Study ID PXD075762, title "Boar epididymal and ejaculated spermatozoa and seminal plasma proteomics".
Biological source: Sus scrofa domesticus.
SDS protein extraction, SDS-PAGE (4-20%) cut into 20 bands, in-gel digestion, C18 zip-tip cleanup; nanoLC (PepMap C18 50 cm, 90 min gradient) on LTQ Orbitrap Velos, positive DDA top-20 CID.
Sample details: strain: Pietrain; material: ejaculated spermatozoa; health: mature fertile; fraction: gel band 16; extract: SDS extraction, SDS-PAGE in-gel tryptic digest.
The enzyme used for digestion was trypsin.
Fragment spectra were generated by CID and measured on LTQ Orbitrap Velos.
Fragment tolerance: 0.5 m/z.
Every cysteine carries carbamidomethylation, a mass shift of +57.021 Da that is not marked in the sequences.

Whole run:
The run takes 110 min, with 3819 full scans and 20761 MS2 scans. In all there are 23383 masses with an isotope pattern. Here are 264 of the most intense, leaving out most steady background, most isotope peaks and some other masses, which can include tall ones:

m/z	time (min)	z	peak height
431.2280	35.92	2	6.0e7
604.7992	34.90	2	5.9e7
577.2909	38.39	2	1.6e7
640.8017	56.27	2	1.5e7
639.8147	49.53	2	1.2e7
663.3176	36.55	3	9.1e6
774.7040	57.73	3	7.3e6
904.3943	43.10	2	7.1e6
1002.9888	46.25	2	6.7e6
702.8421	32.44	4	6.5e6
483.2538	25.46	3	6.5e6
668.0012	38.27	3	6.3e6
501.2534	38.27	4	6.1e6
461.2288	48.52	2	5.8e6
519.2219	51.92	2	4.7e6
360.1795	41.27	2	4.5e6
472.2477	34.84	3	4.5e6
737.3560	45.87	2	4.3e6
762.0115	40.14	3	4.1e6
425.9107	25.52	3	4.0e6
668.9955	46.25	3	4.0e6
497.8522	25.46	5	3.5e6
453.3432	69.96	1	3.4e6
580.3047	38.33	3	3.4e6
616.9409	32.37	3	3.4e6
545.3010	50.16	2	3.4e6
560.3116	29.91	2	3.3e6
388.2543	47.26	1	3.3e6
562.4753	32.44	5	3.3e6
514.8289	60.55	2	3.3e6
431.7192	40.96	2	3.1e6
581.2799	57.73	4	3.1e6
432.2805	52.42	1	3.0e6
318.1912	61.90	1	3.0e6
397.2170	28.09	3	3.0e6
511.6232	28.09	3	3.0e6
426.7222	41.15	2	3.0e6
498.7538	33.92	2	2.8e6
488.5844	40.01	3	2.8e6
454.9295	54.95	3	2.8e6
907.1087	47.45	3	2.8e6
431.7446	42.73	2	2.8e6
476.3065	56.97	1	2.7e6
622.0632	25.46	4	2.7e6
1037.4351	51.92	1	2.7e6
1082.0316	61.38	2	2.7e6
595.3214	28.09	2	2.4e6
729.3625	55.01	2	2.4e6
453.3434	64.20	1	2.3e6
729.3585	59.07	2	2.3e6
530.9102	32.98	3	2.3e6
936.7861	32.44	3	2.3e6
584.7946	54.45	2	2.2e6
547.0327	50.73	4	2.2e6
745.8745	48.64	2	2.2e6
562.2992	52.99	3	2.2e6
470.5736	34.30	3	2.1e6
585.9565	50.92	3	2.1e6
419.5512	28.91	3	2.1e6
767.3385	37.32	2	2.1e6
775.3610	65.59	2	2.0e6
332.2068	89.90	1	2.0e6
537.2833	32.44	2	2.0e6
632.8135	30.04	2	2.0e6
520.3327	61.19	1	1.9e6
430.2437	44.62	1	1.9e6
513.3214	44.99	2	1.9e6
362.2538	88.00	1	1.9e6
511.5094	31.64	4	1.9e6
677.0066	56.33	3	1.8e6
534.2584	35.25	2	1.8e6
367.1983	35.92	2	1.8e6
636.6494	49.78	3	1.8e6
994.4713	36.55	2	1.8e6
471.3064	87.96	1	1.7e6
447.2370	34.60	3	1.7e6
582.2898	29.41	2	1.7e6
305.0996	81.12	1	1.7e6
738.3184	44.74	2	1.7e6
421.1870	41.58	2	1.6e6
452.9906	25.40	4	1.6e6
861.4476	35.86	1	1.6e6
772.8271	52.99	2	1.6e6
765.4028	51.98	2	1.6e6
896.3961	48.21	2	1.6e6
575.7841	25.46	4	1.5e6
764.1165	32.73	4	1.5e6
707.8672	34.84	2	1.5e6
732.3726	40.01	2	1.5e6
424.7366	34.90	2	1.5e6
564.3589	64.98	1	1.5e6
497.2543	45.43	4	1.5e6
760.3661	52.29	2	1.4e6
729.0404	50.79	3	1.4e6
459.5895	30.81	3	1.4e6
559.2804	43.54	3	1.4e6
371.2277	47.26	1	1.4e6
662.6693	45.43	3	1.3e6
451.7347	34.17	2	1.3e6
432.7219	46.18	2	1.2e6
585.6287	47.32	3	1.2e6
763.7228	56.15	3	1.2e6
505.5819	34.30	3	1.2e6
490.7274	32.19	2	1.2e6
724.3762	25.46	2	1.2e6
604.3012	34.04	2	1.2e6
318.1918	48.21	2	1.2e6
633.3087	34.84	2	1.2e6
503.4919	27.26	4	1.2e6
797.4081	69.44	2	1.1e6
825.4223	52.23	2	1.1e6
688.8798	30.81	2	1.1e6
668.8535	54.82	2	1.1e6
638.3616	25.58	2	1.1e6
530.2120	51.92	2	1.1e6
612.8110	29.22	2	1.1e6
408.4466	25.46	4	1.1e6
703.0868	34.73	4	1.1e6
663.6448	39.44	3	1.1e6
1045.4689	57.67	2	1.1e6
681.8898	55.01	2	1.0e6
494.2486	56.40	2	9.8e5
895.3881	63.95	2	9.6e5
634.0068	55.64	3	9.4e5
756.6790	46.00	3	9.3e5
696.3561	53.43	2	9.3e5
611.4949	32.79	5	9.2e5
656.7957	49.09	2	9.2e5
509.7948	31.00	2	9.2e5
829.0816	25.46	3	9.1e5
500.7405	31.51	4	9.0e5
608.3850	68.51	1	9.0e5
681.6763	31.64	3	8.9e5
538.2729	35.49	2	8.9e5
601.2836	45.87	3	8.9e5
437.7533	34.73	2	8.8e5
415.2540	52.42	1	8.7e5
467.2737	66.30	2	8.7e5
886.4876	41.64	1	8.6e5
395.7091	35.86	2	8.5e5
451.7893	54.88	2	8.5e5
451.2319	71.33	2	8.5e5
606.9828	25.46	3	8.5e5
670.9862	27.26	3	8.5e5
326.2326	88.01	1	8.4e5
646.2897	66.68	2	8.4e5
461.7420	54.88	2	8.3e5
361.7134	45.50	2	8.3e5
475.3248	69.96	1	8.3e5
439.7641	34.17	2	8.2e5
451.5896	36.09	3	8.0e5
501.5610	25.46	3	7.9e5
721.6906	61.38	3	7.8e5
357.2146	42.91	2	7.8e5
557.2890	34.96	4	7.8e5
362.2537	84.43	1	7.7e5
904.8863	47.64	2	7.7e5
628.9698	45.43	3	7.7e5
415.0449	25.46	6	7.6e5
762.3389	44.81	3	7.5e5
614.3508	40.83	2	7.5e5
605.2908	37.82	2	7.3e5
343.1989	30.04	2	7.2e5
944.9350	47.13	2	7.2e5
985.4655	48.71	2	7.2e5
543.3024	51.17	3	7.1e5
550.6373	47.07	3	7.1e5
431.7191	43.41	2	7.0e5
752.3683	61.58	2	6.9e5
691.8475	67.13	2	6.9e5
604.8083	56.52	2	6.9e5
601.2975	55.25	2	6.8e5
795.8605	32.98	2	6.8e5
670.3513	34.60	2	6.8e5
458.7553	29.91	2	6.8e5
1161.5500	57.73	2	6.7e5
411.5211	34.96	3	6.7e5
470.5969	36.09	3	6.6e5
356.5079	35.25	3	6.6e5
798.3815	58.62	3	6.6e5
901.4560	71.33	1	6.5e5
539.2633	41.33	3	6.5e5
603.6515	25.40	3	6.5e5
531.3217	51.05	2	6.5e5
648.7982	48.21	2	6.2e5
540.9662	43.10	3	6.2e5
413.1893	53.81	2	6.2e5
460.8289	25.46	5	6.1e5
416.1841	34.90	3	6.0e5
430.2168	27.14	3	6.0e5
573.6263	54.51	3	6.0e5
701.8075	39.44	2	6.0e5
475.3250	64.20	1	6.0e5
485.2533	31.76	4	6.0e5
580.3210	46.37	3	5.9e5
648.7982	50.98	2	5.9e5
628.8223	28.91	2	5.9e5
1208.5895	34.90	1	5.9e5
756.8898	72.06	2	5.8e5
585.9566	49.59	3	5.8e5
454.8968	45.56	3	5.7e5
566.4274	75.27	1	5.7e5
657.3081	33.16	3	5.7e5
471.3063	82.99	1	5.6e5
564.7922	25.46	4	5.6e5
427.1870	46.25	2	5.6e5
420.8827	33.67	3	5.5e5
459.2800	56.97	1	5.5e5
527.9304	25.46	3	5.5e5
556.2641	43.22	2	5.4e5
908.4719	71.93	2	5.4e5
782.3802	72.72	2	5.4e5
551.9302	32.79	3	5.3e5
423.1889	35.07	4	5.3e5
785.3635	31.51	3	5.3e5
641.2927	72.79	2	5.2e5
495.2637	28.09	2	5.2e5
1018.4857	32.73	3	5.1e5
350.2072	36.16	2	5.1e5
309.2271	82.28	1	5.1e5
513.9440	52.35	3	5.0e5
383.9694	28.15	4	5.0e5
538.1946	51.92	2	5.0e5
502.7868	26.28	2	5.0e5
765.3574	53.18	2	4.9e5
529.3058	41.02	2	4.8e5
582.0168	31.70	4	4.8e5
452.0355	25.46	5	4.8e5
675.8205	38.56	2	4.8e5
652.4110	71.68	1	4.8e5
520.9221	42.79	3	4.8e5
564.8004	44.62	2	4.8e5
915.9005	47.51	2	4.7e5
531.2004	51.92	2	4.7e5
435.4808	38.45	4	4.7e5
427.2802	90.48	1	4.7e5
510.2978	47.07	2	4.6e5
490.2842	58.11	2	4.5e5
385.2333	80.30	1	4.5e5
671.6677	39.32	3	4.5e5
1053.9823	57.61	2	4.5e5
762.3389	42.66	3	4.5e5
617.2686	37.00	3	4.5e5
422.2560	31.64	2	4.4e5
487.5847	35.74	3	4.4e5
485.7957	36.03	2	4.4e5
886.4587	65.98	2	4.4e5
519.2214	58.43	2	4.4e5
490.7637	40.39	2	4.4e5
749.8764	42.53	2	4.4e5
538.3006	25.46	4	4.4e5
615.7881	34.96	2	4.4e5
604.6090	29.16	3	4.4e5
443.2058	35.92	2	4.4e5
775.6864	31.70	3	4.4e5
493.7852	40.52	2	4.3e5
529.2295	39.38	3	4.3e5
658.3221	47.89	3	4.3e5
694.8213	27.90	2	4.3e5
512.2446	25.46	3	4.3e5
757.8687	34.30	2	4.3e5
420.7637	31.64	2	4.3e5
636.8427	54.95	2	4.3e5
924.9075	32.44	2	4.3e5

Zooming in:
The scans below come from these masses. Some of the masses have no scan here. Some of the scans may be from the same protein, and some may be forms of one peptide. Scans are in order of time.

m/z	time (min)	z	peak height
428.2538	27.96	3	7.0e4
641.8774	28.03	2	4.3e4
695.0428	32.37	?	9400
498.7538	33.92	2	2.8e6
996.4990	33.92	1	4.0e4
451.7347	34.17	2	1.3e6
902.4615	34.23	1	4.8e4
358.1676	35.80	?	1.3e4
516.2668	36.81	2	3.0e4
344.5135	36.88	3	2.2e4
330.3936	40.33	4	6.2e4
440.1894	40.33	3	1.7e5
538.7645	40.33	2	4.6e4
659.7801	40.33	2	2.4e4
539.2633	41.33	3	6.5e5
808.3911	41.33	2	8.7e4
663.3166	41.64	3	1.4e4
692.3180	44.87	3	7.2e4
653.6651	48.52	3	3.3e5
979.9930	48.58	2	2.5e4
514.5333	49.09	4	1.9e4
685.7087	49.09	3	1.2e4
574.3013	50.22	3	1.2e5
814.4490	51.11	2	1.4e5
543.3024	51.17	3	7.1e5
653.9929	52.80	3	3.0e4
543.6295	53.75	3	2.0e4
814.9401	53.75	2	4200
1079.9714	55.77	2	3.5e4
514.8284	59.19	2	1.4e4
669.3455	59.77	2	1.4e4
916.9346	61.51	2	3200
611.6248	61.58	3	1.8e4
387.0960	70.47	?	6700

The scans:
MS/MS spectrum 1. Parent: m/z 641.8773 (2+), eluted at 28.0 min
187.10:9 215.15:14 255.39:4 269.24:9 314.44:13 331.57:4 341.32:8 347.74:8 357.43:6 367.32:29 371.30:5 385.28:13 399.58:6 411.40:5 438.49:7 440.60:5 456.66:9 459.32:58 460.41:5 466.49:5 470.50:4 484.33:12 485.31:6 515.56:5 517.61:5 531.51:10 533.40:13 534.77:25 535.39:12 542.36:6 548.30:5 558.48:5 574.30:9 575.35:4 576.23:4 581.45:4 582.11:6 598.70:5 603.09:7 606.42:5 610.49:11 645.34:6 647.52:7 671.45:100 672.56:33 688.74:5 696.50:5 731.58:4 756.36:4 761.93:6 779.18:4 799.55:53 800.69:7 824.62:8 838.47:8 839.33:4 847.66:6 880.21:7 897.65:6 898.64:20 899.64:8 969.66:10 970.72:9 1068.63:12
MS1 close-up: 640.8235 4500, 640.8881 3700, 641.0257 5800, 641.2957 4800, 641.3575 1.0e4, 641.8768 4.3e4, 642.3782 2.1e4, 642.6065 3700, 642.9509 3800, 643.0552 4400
Peaks accounted for: a2 at 187.10; b2 at 215.15; b3 at 314.44; a4 at 357.43; b4-H2O at 367.32; b4 at 385.28; y4 at 459.32; y4 13C at 460.41; b5-H2O at 466.49; b5 at 484.33; y10^2 at 534.77; y5 at 574.30; y5 13C at 575.35; y6 at 671.45; y6 13C at 672.56; y7 at 799.55; y7 13C at 800.69; b8 at 824.62; y8 at 898.64; y8 13C at 899.64; y9 at 969.66; y10 at 1068.63
Top hit: TLVAVKPDGVQR (very high, 99%)
Source protein: Nucleoside diphosphate kinase (NME4, F1RGV5)

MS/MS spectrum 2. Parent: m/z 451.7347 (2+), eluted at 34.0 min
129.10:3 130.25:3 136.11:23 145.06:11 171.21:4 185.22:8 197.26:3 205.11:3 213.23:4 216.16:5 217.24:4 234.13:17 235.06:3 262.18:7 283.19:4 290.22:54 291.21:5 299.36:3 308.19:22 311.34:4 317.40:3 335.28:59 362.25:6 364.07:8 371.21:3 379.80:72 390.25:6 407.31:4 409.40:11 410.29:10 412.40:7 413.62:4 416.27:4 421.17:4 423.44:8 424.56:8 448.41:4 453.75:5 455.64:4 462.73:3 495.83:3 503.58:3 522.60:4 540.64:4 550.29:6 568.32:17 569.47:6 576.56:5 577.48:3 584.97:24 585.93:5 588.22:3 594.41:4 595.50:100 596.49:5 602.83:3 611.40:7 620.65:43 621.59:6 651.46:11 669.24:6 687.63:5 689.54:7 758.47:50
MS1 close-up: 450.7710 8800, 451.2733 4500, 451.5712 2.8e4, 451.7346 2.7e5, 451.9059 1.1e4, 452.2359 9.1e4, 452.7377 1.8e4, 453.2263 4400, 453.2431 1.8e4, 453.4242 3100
Peaks accounted for: imm Y at 136.11; b2 at 145.06; y2 at 234.13; b3-H2O at 290.22; b3 at 308.19; y3 at 335.28; y6^2 at 379.80; y4 at 448.41; b5-H2O at 550.29; b5 at 568.32; b5 13C at 569.47; y5 at 595.50; y5 13C at 596.49; b6-H2O at 651.46; y6 at 758.47
Top hit: GSYFITSK (very high, 99%)
Source protein: Jacalin-type lectin domain-containing protein (A0A4X1VUI6)

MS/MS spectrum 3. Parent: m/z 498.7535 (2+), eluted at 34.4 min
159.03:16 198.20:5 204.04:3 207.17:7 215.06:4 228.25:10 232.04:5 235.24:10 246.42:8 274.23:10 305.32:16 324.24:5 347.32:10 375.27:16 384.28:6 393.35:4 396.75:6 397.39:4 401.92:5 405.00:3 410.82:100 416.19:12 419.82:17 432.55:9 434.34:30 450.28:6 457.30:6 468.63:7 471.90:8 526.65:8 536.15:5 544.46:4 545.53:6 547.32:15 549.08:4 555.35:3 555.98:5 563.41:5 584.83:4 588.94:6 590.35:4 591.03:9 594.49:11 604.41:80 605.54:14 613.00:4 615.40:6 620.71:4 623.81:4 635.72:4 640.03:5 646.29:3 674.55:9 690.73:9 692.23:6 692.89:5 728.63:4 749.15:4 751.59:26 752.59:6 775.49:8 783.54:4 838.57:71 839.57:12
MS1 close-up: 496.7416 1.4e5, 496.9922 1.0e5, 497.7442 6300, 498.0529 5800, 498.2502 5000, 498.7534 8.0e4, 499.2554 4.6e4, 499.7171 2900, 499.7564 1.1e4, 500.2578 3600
Peaks accounted for: b2 at 159.03; b3-H2O at 228.25; b3 at 246.42; y5^2 at 274.23; y3 at 305.32; b4-H2O at 375.27; b4 at 393.35; y8-H2O^2 at 410.82; y8^2 at 419.82; y4 at 434.34; b5 at 450.28; b6-H2O at 545.53; y5 at 547.32; b6 at 563.41; y6 at 604.41; y6 13C at 605.54; b7-H2O at 674.55; y7 at 751.59; y7 13C at 752.59; b8-H2O at 775.49; y8 at 838.57; y8 13C at 839.57
Top hit: SASFGLETGK (very high, 99%)
Source protein: Jacalin-type lectin domain-containing protein (A0A4X1VUI6)

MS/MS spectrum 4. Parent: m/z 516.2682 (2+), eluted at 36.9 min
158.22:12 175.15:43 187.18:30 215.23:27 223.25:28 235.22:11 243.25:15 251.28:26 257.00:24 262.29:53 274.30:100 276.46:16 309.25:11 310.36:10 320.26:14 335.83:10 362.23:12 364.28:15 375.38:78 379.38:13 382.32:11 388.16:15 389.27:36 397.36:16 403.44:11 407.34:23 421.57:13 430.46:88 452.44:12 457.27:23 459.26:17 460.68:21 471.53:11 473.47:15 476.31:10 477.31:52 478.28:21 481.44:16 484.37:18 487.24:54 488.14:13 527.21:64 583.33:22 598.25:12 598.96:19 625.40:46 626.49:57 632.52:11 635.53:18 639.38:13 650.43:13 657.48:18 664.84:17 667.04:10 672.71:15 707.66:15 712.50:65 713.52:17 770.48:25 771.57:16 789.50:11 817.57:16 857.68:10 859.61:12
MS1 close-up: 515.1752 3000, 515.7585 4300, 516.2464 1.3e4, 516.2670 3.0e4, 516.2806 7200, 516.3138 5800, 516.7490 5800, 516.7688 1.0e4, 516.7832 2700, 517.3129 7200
Peaks accounted for: y1-NH3 at 158.22; y1 at 175.15; y4^2 at 257.00; y2 at 262.29; b3 at 320.26; y3 at 375.38; b4-H2O at 389.27; b4 at 407.34; y7^2 at 430.46; y5 at 625.40; b6-H2O at 639.38; b6 at 657.48; y6 at 712.50; y6 13C at 713.52; b7 at 770.48; b7 13C at 771.57; b8 at 857.68; y7 at 859.61
Top hit: GDFSIHISR (very high, 99%)
Source protein: Nucleoside diphosphate kinase (NME4, F1RGV5)

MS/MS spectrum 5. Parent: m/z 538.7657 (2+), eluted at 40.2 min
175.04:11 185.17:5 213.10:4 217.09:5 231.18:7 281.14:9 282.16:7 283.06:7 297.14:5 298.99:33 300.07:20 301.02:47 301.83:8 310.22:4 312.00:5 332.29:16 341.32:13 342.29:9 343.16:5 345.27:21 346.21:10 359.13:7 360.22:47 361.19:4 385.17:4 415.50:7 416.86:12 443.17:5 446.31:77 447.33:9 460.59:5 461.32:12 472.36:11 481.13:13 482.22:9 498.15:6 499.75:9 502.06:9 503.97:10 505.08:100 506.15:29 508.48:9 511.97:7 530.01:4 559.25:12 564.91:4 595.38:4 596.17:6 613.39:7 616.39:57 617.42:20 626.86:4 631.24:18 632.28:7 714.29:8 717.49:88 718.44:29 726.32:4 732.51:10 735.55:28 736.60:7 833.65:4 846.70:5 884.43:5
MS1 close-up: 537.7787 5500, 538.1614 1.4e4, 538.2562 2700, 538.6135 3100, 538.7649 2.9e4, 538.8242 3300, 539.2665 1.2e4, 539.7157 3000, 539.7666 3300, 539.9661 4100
Peaks accounted for: y1 at 175.04; b2-H2O at 213.10; b2 at 231.18; a3 at 332.29; y3 at 345.27; b3 at 360.22; b3 13C at 361.19; b4-H2O at 443.17; y4 at 446.31; y4 13C at 447.33; b4 at 461.32; y5 at 559.25; b6-H2O at 613.39; y6 at 616.39; y6 13C at 617.42; b6 at 631.24; b6 13C at 632.28; b7-H2O at 714.29; y7 at 717.49; y7 13C at 718.44; b7 at 732.51; y8 at 846.70; b9-H2O at 884.43
Top hit: DN(deam)ETGITGIR (high, 95%)
Source protein: Jacalin-type lectin domain-containing protein (A0A4X1VUI6)

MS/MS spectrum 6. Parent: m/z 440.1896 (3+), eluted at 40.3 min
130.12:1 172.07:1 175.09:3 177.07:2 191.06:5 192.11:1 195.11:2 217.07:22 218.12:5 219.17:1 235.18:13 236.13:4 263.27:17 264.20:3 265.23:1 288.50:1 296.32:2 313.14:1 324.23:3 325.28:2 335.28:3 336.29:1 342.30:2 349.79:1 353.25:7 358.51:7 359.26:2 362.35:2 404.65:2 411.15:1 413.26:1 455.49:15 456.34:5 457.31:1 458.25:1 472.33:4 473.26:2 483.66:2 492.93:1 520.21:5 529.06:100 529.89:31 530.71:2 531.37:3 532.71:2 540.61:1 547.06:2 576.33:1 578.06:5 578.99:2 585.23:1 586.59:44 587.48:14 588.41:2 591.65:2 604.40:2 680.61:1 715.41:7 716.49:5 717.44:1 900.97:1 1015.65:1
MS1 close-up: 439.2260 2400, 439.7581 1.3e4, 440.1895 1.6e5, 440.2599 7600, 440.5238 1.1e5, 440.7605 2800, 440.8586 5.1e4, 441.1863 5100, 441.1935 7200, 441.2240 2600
Peaks accounted for: y1 at 175.09; a2 at 235.18; b2 at 263.27; y2 at 335.28; y5^2 at 358.51; y7^2 at 455.49; y3 at 472.33; y3 13C at 473.26; y8^2 at 529.06; y9^2 at 586.59; b5 at 604.40; y5 at 715.41
Top hit: FDFGHWGHCR (very high, 99%)
Source protein: Sperm-associated acrosin inhibitor (P26461)

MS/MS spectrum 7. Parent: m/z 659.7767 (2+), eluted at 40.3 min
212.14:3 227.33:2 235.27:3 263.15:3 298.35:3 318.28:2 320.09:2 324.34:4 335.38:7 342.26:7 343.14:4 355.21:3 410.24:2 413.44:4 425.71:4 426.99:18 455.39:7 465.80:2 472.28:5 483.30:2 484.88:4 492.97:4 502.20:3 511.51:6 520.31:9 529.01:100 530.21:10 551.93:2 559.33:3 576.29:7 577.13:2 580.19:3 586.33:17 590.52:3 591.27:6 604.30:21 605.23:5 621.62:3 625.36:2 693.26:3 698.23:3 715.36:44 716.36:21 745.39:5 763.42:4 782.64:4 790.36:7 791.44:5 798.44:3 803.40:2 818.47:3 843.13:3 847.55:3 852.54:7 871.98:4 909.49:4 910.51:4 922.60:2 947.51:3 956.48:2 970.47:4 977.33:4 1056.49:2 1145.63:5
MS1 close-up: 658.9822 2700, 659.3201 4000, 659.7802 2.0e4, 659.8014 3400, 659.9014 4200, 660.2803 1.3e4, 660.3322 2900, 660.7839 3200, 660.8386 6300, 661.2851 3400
Same neutral mass as scan 6, in a different charge state and at about the same time. Recurring here: that scan's b2, b5, y3, y5 and y8^2.
Peaks accounted for: b2 at 263.15; b3 at 410.24; y6^2 at 426.99; y3 at 472.28; y8^2 at 529.01; a5 at 576.29; b5-H2O or y9^2 at 586.33; b5 at 604.30; b5 13C at 605.23; y5 at 715.36; y5 13C at 716.36; b6 at 790.36; b7 at 847.55; y7 at 909.49; a8 at 956.48; y8 at 1056.49
Top hit: FDFGHWGHCR (high, 90%)
Source protein: Sperm-associated acrosin inhibitor (P26461)

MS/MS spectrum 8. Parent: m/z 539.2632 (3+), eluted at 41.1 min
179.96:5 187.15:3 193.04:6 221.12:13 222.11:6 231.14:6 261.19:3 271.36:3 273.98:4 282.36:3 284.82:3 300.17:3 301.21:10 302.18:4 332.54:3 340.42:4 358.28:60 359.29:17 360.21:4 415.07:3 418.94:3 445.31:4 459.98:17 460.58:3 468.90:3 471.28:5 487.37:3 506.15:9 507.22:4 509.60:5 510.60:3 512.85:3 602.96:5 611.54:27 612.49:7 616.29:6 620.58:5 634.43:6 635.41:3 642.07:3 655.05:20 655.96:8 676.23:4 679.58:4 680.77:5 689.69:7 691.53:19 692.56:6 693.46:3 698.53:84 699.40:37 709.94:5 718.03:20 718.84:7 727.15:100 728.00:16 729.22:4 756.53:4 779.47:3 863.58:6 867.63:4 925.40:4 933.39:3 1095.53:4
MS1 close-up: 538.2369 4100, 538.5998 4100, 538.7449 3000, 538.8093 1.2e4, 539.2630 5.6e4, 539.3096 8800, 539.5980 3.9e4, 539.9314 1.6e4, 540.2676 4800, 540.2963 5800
Peaks accounted for: b2 at 221.12; y3 at 261.19; y4 at 358.28; y4 13C at 359.29; y13-H2O^3 at 459.98; y5 at 471.28; y11^2 at 611.54; y12^2 at 655.05; y7 at 691.53; y7 13C at 692.56; y13^2 at 698.53; y14-H2O^2 at 718.03; y14^2 at 727.15; b8 at 925.40
Top hit: YGSSWSEKYGIPGGK (very high, 99%)
Source protein: Jacalin-type lectin domain-containing protein (A0A4X1VUI6)

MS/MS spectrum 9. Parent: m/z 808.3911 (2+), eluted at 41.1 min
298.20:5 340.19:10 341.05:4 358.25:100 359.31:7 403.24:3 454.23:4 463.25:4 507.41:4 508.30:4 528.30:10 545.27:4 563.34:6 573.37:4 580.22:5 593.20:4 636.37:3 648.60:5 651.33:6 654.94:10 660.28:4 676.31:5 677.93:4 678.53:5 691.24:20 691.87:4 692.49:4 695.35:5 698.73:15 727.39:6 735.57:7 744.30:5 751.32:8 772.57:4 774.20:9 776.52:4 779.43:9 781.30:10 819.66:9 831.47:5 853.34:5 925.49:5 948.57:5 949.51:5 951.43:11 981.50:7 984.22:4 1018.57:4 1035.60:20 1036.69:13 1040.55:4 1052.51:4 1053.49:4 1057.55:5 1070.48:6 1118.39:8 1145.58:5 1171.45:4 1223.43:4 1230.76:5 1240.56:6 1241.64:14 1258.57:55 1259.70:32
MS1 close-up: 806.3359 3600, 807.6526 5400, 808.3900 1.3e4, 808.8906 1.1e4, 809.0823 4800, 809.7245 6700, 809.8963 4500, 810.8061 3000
The same neutral mass as scan 8, at another charge and at about the same time. The peaks in common include scan 8's b8, y4, y7 and y12^2.
Peaks accounted for: y4-H2O at 340.19; y4 at 358.25; y4 13C at 359.31; y6 at 528.30; b5-H2O at 563.34; y12^2 at 654.94; y7 at 691.24; b7-H2O at 779.43; y8 at 819.66; b8 at 925.49; y9 at 948.57; y10-NH3 at 1018.57; y10 at 1035.60; y10 13C at 1036.69; b9-H2O at 1070.48; b10 at 1145.58; b11-H2O at 1240.56; b11-NH3 at 1241.64; b11 at 1258.57; b11 13C at 1259.70
Top hit: YGSSWSEKYGIPGGK (very high, 99%)
Source protein: Jacalin-type lectin domain-containing protein (A0A4X1VUI6)

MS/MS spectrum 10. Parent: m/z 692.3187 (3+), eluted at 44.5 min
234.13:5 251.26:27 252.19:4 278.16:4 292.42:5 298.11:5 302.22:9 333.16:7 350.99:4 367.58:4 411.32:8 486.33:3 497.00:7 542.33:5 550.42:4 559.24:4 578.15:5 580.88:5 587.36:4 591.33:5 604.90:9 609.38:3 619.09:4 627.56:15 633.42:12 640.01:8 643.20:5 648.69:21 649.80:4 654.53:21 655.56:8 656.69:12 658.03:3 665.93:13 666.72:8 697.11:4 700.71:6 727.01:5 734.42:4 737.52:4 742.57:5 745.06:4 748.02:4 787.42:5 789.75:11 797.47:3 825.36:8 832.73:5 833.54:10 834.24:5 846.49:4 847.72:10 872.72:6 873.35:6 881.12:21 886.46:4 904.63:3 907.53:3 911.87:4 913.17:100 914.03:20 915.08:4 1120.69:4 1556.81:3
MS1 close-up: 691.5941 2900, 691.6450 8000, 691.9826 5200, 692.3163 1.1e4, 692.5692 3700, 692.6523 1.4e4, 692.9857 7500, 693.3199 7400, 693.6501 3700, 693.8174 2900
Peaks accounted for: b2 at 251.26; b3 at 411.32; y4 at 486.33; y8^2 at 542.33; y5 at 587.36; y10-H2O^2 at 633.42; b16^3 or y16-H2O^3 at 648.69; y6 at 734.42; b12^2 at 745.06; y13^2 at 797.47; y15^2 at 913.17
Top hit: LHCAGRPLSYWM(ox)TGCHL (very high, 98%)
Source protein: Lysozyme like 6 (LYZL6, A0A8D0MBH6)

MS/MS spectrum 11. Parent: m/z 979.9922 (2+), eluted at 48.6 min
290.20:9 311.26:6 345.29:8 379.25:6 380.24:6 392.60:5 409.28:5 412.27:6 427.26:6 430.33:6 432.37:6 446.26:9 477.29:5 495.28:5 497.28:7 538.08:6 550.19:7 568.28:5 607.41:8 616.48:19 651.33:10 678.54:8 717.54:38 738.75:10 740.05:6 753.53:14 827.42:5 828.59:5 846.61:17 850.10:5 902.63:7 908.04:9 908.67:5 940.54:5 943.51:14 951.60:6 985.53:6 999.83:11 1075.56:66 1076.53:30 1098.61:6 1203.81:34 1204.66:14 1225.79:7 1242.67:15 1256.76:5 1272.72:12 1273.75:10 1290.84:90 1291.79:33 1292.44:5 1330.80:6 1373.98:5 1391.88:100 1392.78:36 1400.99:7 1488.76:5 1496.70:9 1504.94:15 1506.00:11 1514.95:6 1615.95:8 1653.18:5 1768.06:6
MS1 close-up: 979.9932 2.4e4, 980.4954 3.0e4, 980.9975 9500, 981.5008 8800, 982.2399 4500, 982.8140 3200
Relative to scan 2, this peptide measures about 1056.52 Da heavier. Shared peaks include that scan's b5. Shifted by that mass, divided by the ion's charge: that scan's y2 to 1290.84 (y12 here), y3 to 1391.88 (y13 here), y4 to 1504.94 (y14 here), y6^2 to 908.04 (y16^2 here).
Peaks accounted for: b3-H2O at 290.20; y3 at 345.29; a4 at 427.26; y4 at 446.26; b5 at 568.28; y6 at 616.48; b6-H2O at 651.33; y7 at 717.54; y8-H2O at 828.59; y8 at 846.61; y16^2 at 908.04; y17^2 at 951.60; y10 at 1075.56; y10 13C at 1076.53; y11 at 1203.81; y11 13C at 1204.66; b11-NH3 at 1225.79; b11 at 1242.67; y12-H2O at 1272.72; y12 at 1290.84; y12 13C at 1291.79; y13-H2O at 1373.98; y13 at 1391.88; y13 13C at 1392.78; b14-NH3 at 1496.70; y14 at 1504.94; y14 13C at 1506.00; b17-NH3 at 1768.06
Top hit: GSYFITSKDNETGITGIR (very high, 99%)
Source protein: Jacalin-type lectin domain-containing protein (A0A4X1VUI6)

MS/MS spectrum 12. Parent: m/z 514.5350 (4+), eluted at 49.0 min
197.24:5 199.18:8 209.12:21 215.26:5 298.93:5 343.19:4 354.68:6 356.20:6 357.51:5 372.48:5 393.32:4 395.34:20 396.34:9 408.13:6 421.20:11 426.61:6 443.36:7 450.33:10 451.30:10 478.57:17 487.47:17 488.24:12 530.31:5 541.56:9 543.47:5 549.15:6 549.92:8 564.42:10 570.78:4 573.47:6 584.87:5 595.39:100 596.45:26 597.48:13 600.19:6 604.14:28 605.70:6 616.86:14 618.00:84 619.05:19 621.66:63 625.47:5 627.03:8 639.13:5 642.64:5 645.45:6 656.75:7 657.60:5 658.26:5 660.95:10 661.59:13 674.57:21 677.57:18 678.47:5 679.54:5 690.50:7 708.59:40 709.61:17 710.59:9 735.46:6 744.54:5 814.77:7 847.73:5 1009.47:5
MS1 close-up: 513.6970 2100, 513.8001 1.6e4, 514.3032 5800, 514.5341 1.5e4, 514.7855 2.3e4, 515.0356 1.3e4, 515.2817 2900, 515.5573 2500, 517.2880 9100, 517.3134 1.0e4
Peaks accounted for: b2 at 209.12; y3 at 395.34; b12^3 at 450.33; b5 at 564.42; y5 at 595.39; y5 13C at 596.45; b11^2 at 618.00; y11^2 at 621.66; b12^2 at 674.57; b6 at 677.57; b6 13C at 678.47; y6 at 708.59; y6 13C at 709.61
Top hit: AHELILHPGEHIISIYGR (very high, 99%)
Source protein: Jacalin-type lectin domain-containing protein (A0A4X1VUI6)

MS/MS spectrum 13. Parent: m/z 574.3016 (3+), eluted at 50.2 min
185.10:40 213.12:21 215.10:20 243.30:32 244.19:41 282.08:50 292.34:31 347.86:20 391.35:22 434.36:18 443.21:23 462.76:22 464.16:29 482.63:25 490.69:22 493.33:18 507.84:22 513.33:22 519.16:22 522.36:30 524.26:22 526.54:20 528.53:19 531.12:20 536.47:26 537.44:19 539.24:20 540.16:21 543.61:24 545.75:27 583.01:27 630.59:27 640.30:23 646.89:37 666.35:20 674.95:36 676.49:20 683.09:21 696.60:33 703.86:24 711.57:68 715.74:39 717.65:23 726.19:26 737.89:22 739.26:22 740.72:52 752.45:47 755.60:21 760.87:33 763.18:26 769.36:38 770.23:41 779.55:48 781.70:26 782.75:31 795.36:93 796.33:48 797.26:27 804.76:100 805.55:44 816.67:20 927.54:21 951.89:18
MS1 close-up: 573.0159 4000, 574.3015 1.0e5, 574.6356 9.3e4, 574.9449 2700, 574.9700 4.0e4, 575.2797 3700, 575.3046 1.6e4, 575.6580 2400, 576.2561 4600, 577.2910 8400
Peaks accounted for: -
Top hit: no peptide assigned

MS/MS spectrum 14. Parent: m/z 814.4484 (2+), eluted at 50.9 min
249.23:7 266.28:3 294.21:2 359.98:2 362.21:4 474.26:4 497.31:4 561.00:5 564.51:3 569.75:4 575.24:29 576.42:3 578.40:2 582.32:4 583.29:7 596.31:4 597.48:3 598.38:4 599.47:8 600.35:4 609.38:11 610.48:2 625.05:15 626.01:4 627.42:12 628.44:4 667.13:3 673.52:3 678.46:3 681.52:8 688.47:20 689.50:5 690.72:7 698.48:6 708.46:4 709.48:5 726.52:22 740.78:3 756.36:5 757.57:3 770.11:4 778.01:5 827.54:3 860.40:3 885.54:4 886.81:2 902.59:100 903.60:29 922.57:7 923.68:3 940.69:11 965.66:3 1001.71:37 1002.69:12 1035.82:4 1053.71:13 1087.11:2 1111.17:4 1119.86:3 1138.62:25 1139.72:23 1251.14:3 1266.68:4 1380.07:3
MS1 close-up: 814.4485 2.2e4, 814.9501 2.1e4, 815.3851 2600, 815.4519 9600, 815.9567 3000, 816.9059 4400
Peaks accounted for: b2 at 249.23; b3 at 362.21; y4 at 474.26; y5 at 575.24; y5 13C at 576.42; a5 at 599.47; b5-H2O at 609.38; y11-H2O^2 at 625.05; b5 at 627.42; b5 13C at 628.44; y6 at 688.47; y6 13C at 689.50; a6 at 698.48; b6-H2O at 708.46; b6-NH3 at 709.48; b6 at 726.52; b7 at 827.54; y8-NH3 at 885.54; y8 at 902.59; y8 13C at 903.60; b8-H2O at 922.57; b8 at 940.69; y9 at 1001.71; y9 13C at 1002.69; b9-H2O at 1035.82; b9 at 1053.71; y10 at 1138.62
Top hit: TFLQHVTLITNQGR (very high, 99%)
Source protein: Jacalin-type lectin domain-containing protein (A0A4X1VUI6)

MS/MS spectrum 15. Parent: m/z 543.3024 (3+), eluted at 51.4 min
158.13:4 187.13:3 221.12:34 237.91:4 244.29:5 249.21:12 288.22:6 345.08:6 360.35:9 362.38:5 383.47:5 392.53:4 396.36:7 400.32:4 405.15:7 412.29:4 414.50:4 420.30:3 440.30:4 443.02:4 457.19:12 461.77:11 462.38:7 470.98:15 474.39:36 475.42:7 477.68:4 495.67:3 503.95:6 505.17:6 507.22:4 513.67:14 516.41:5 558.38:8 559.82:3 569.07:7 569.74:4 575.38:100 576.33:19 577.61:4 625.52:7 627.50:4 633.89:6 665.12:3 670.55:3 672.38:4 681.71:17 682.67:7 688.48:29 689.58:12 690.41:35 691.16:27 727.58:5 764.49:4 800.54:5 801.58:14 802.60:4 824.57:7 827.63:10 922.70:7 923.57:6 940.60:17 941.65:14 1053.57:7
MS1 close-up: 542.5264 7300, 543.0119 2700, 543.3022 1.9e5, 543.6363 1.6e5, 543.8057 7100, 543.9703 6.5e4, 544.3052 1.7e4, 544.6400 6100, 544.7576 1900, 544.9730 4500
Same neutral mass as scan 14, at another charge. Recurring here: scan 14's b2, b3, b5, b7, b8, y4, y5 and y6.
Peaks accounted for: a2 at 221.12; b2 at 249.21; y5^2 at 288.22; y3 at 360.35; b3 at 362.38; b7^2 at 414.50; b8-H2O^2 at 461.77; b8^2 at 470.98; y4 at 474.39; y4 13C at 475.42; y5-NH3 at 558.38; y5 at 575.38; y5 13C at 576.33; b5 at 627.50; y11^2 at 633.89; y6-H2O at 670.55; y12-H2O^2 at 681.71; y6 at 688.48; y6 13C at 689.58; y12^2 at 690.41; b13^2 at 727.58; y7 at 801.58; y7 13C at 802.60; b7 at 827.63; b8 at 940.60
Top hit: TFLQHVTLITNQGR (very high, 99%)
Source protein: Jacalin-type lectin domain-containing protein (A0A4X1VUI6)

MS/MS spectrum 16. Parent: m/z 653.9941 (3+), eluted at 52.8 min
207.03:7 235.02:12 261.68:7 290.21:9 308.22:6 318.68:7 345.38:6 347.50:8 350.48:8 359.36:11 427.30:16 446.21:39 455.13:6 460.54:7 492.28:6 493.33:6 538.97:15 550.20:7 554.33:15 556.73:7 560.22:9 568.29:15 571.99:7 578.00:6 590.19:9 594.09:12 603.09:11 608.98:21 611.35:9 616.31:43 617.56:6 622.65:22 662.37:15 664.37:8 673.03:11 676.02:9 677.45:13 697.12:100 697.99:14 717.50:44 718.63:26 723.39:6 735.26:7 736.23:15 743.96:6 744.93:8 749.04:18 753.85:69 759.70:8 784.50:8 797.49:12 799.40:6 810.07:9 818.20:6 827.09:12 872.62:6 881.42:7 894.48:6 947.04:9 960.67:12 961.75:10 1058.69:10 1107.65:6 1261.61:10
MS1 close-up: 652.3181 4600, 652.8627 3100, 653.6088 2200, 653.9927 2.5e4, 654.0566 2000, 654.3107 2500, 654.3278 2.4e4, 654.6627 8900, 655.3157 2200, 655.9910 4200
Relative to scan 11, this peptide measures about 0.99 Da heavier. Shared peaks include that scan's b5, y3, y4, y6 and y7.
Peaks accounted for: b3-H2O at 290.21; b3 at 308.22; y3 at 345.38; y7^2 at 359.36; y4 at 446.21; b4 at 455.13; y10^2 at 538.97; b5-H2O at 550.20; b5 at 568.29; y11^2 at 603.09; y6 at 616.31; b11^2 at 622.65; b12^2 at 673.03; y13^2 at 697.12; y7 at 717.50; y7 13C at 718.63; b14-H2O^2 at 749.04; y14^2 at 753.85; b15-H2O^2 at 799.40; y15^2 at 827.09
Top hit: GSYFITSKDN(deam)ETGITGIR (high, 95%)
Source protein: Jacalin-type lectin domain-containing protein (A0A4X1VUI6)

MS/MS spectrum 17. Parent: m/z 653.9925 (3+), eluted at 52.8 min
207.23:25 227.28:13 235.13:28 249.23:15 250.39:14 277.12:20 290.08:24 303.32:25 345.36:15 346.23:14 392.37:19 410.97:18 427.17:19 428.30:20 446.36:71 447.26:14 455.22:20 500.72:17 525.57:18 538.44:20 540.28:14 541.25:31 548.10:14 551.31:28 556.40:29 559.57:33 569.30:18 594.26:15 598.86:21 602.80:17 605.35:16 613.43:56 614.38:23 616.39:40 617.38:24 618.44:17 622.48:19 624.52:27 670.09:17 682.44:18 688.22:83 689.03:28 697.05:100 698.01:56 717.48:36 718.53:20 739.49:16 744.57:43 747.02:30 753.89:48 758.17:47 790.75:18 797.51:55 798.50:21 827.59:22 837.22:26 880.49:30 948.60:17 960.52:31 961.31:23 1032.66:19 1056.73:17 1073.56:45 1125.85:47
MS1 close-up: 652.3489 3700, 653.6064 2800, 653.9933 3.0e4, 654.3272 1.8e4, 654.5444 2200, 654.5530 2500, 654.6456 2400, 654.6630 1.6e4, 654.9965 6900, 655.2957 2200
Same precursor as scan 16 and at about the same time. The peaks in common include scan 16's b11^2, y3, y4, y6, y7, y11^2, y13^2 and y14^2.
Peaks accounted for: b3-H2O at 290.08; y3 at 345.36; y4-H2O at 428.30; y4 at 446.36; y4 13C at 447.26; b4 at 455.22; b9^2 at 500.72; y5 at 559.57; y11^2 at 602.80; b11-H2O^2 at 613.43; y6 at 616.39; b11^2 at 622.48; y13^2 at 697.05; y7 at 717.48; y7 13C at 718.53; y14^2 at 753.89; b14^2 at 758.17; b16^2 at 837.22
Top hit: GSYFITSKDN(deam)ETGITGIR (high, 85%)
Source protein: Jacalin-type lectin domain-containing protein (A0A4X1VUI6)

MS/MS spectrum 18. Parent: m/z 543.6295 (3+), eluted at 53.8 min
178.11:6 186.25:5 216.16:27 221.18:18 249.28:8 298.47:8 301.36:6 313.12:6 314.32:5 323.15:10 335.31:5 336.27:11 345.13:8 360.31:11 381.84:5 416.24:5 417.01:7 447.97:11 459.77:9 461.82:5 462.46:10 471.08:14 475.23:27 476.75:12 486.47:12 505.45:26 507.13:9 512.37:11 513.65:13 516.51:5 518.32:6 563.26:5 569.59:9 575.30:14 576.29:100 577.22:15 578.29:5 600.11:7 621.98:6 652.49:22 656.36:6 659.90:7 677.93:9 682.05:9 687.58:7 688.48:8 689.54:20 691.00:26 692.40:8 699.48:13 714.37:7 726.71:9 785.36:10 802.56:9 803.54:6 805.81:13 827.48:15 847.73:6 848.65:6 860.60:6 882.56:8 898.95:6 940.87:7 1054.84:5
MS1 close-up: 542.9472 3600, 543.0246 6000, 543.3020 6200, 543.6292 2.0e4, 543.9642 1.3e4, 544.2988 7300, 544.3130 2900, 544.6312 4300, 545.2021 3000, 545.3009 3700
Against scan 15, this peptide measures about 0.98 Da heavier. Shared peaks include that scan's b2, b7, b8^2 and y3.
Peaks accounted for: a2 at 221.18; b2 at 249.28; y3 at 360.31; b8-H2O^2 at 461.82; b8^2 at 471.08; y4 at 475.23; b9-H2O^2 at 518.32; y5 at 576.29; y5 13C at 577.22; y12-H2O^2 at 682.05; b12^2 at 699.48; y7 at 802.56; b7 at 827.48
Top hit: TFLQHVTLITN(deam)QGR (high, 85%) or TFLQHVTLITNQ(deam)GR (very low, 15%)
Positional isomers that this scan does not fully resolve.
Source protein: Jacalin-type lectin domain-containing protein (A0A4X1VUI6)

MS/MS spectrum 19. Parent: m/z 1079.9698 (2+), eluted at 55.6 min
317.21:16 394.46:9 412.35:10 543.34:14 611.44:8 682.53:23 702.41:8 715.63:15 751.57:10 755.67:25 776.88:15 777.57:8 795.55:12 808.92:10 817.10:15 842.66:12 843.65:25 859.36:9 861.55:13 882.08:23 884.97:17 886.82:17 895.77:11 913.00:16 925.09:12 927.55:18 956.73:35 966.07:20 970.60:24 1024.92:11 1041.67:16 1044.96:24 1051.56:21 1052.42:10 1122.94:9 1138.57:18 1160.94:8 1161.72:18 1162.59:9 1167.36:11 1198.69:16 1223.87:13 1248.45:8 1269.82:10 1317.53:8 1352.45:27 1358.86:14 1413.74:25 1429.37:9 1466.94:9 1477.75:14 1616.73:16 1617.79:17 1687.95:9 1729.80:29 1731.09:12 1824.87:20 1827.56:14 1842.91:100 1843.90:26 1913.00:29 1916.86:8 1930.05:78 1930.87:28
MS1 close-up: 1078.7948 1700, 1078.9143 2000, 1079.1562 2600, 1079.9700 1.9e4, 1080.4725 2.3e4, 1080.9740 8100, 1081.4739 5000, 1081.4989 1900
Peaks accounted for: y3 at 317.21; y4-H2O at 412.35; y5 at 543.34; b6 at 682.53; b7 at 842.66; b16-H2O^2 at 956.73; b8 at 970.60; b9-H2O at 1051.56; b9-H2O 13C at 1052.42; b10 at 1198.69; y11 at 1317.53; b11 at 1358.86; y12 at 1477.75; b13 at 1616.73; b13 13C at 1617.79; y14-NH3 at 1687.95; b14 at 1729.80; b15-H2O at 1824.87; b15 at 1842.91; b15 13C at 1843.90; b16-NH3 at 1913.00; b16 at 1930.05; b16 13C at 1930.87
Top hit: SHTENICQVECEELLSPN (very high, 99%)
Source protein: Lysozyme like 6 (LYZL6, A0A8D0MBH6)

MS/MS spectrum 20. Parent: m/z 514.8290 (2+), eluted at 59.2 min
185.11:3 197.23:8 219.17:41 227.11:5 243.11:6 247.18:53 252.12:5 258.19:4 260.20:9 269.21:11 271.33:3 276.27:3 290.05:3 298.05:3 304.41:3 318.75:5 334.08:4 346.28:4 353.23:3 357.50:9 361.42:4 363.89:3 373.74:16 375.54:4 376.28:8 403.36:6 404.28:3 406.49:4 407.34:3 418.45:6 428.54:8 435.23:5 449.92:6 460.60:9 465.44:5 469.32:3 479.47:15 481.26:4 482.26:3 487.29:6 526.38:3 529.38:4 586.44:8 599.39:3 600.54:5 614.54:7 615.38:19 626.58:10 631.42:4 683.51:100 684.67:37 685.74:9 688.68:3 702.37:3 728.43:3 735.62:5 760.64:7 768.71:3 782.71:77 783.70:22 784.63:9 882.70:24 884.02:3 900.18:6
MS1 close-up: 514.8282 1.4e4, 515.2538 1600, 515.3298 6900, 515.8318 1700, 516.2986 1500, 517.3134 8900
Peaks accounted for: a2 at 219.17; b2 at 247.18; y2 at 260.20; b3 at 346.28; b4 at 403.36; y5 at 529.38; b6 at 599.39; y6 at 626.58; y7 at 683.51; y7 13C at 684.67; y8 at 782.71; y8 13C at 783.70; b9 at 882.70
Top hit: VFVGPVGLIK (very high, 99%)
Source protein: Jacalin-type lectin domain-containing protein (A0A4X1VUI6)

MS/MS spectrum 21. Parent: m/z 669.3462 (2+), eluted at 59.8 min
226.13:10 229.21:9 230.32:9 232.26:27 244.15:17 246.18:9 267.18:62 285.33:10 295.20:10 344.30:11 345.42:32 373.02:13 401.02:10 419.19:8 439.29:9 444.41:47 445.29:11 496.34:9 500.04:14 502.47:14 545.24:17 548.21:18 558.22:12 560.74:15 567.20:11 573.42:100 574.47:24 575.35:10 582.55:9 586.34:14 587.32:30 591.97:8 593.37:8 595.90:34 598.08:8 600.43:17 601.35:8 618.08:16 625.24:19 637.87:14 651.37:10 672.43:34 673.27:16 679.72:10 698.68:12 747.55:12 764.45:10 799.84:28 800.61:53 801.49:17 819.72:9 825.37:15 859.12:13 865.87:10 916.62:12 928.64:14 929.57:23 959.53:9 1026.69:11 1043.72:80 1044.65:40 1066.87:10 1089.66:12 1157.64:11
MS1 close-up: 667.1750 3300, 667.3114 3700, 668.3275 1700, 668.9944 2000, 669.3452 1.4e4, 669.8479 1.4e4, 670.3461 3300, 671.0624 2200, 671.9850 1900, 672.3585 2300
Peaks accounted for: y2 at 232.26; a2 at 267.18; b2 at 295.20; y3 at 345.42; y7^2 at 401.02; y4 at 444.41; y4 13C at 445.29; y5 at 573.42; y5 13C at 574.47; y10^2 at 595.90; y6 at 672.43; y6 13C at 673.27; b6-H2O at 747.55; y7 at 800.61; y7 13C at 801.49; y8 at 928.64; y9 at 1043.72; y9 13C at 1044.65; b9-NH3 at 1089.66
Top hit: FFN(deam)QQVEVLGR (low, 45%) or FFNQ(deam)QVEVLGR (very low, 35%) or FFNQQ(deam)VEVLGR (very low, 15%)
Positional isomers that this scan does not fully resolve.
Source protein: Zona pellucida-binding protein 1 (ZPBP, Q29108)

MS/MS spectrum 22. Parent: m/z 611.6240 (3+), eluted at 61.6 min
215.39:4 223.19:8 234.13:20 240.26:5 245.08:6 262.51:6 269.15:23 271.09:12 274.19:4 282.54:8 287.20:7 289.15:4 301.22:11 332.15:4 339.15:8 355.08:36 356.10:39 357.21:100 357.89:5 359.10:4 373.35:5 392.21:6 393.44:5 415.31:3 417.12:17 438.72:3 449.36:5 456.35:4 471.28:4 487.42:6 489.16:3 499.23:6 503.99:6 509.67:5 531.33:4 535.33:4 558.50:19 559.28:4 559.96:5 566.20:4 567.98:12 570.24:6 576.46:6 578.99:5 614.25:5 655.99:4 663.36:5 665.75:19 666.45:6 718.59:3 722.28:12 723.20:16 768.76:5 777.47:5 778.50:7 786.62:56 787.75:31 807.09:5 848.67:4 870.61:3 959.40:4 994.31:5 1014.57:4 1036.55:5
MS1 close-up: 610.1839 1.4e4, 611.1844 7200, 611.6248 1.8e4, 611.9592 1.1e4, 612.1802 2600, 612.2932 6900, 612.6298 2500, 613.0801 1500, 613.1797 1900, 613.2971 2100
Peaks accounted for: a2 at 234.13; b2-NH3 at 245.08; y3 at 301.22; y9^2 at 558.50; y14-H2O^3 or y14-NH3^3 at 567.98; y11^2 at 665.75; y12^2 at 722.28; y13^2 at 786.62
Top hit: NFELVDPSFQW(diox)HGPK (high, 85%)
Source protein: Zona pellucida-binding protein 1 (ZPBP, Q29108)

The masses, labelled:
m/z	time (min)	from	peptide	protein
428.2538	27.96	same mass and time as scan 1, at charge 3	TLVAVKPDGVQR	NME4
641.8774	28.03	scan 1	TLVAVKPDGVQR	NME4
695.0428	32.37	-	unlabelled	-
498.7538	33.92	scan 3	SASFGLETGK	Jacalin-type lectin domain-containing protein (A0A4X1VUI6)
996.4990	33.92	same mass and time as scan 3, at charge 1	SASFGLETGK	Jacalin-type lectin domain-containing protein (A0A4X1VUI6)
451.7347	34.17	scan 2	GSYFITSK	Jacalin-type lectin domain-containing protein (A0A4X1VUI6)
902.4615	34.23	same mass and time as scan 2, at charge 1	GSYFITSK	Jacalin-type lectin domain-containing protein (A0A4X1VUI6)
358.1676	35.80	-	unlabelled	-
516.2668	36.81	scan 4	GDFSIHISR	NME4
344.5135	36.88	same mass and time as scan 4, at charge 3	GDFSIHISR	NME4
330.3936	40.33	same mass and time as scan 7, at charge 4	FDFGHWGHCR	Sperm-associated acrosin inhibitor (P26461)
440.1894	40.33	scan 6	FDFGHWGHCR	Sperm-associated acrosin inhibitor (P26461)
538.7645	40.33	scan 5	DN(deam)ETGITGIR	Jacalin-type lectin domain-containing protein (A0A4X1VUI6)
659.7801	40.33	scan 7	FDFGHWGHCR	Sperm-associated acrosin inhibitor (P26461)
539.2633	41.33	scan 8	YGSSWSEKYGIPGGK	Jacalin-type lectin domain-containing protein (A0A4X1VUI6)
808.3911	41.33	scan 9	YGSSWSEKYGIPGGK	Jacalin-type lectin domain-containing protein (A0A4X1VUI6)
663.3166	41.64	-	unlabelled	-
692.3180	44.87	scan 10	LHCAGRPLSYWM(ox)TGCHL	LYZL6
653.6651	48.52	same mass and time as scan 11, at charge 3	GSYFITSKDNETGITGIR	Jacalin-type lectin domain-containing protein (A0A4X1VUI6)
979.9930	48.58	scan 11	GSYFITSKDNETGITGIR	Jacalin-type lectin domain-containing protein (A0A4X1VUI6)
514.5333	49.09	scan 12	AHELILHPGEHIISIYGR	Jacalin-type lectin domain-containing protein (A0A4X1VUI6)
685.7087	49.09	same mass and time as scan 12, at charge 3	AHELILHPGEHIISIYGR	Jacalin-type lectin domain-containing protein (A0A4X1VUI6)
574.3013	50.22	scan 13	unlabelled	-
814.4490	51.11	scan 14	TFLQHVTLITNQGR	Jacalin-type lectin domain-containing protein (A0A4X1VUI6)
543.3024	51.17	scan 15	TFLQHVTLITNQGR	Jacalin-type lectin domain-containing protein (A0A4X1VUI6)
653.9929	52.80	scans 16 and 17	GSYFITSKDN(deam)ETGITGIR	Jacalin-type lectin domain-containing protein (A0A4X1VUI6)
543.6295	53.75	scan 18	TFLQHVTLITN(deam)QGR (site uncertain)	Jacalin-type lectin domain-containing protein (A0A4X1VUI6)
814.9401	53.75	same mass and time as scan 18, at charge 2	TFLQHVTLITN(deam)QGR (site uncertain)	Jacalin-type lectin domain-containing protein (A0A4X1VUI6)
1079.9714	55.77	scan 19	SHTENICQVECEELLSPN	LYZL6
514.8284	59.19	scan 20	VFVGPVGLIK	Jacalin-type lectin domain-containing protein (A0A4X1VUI6)
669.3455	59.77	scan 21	FFN(deam)QQVEVLGR (site uncertain)	ZPBP
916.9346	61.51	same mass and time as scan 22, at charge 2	NFELVDPSFQW(diox)HGPK	ZPBP
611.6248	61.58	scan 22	NFELVDPSFQW(diox)HGPK	ZPBP
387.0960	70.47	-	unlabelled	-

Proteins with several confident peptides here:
- Scans 1 and 4: 2 peptides of Nucleoside diphosphate kinase (NME4, F1RGV5). These scans cover residues 40-51 and 139-147 of its 187 residues.
- Scans 2, 3, 5, 8, 9, 11, 12, 14, 15, 16, 17, 18 and 20: 8 peptides of Jacalin-type lectin domain-containing protein (A0A4X1VUI6). These scans cover residues 134-161, 167-199 and 202-225 of its 274 residues.
- Scans 10 and 19: 2 peptides of Lysozyme like 6 (LYZL6, A0A8D0MBH6). These scans cover residues 88-105 and 131-147 of its 148 residues.
- Scans 21 and 22: 2 peptides of Zona pellucida-binding protein 1 (ZPBP, Q29108). These scans cover residues 92-106 and 268-278 of its 350 residues.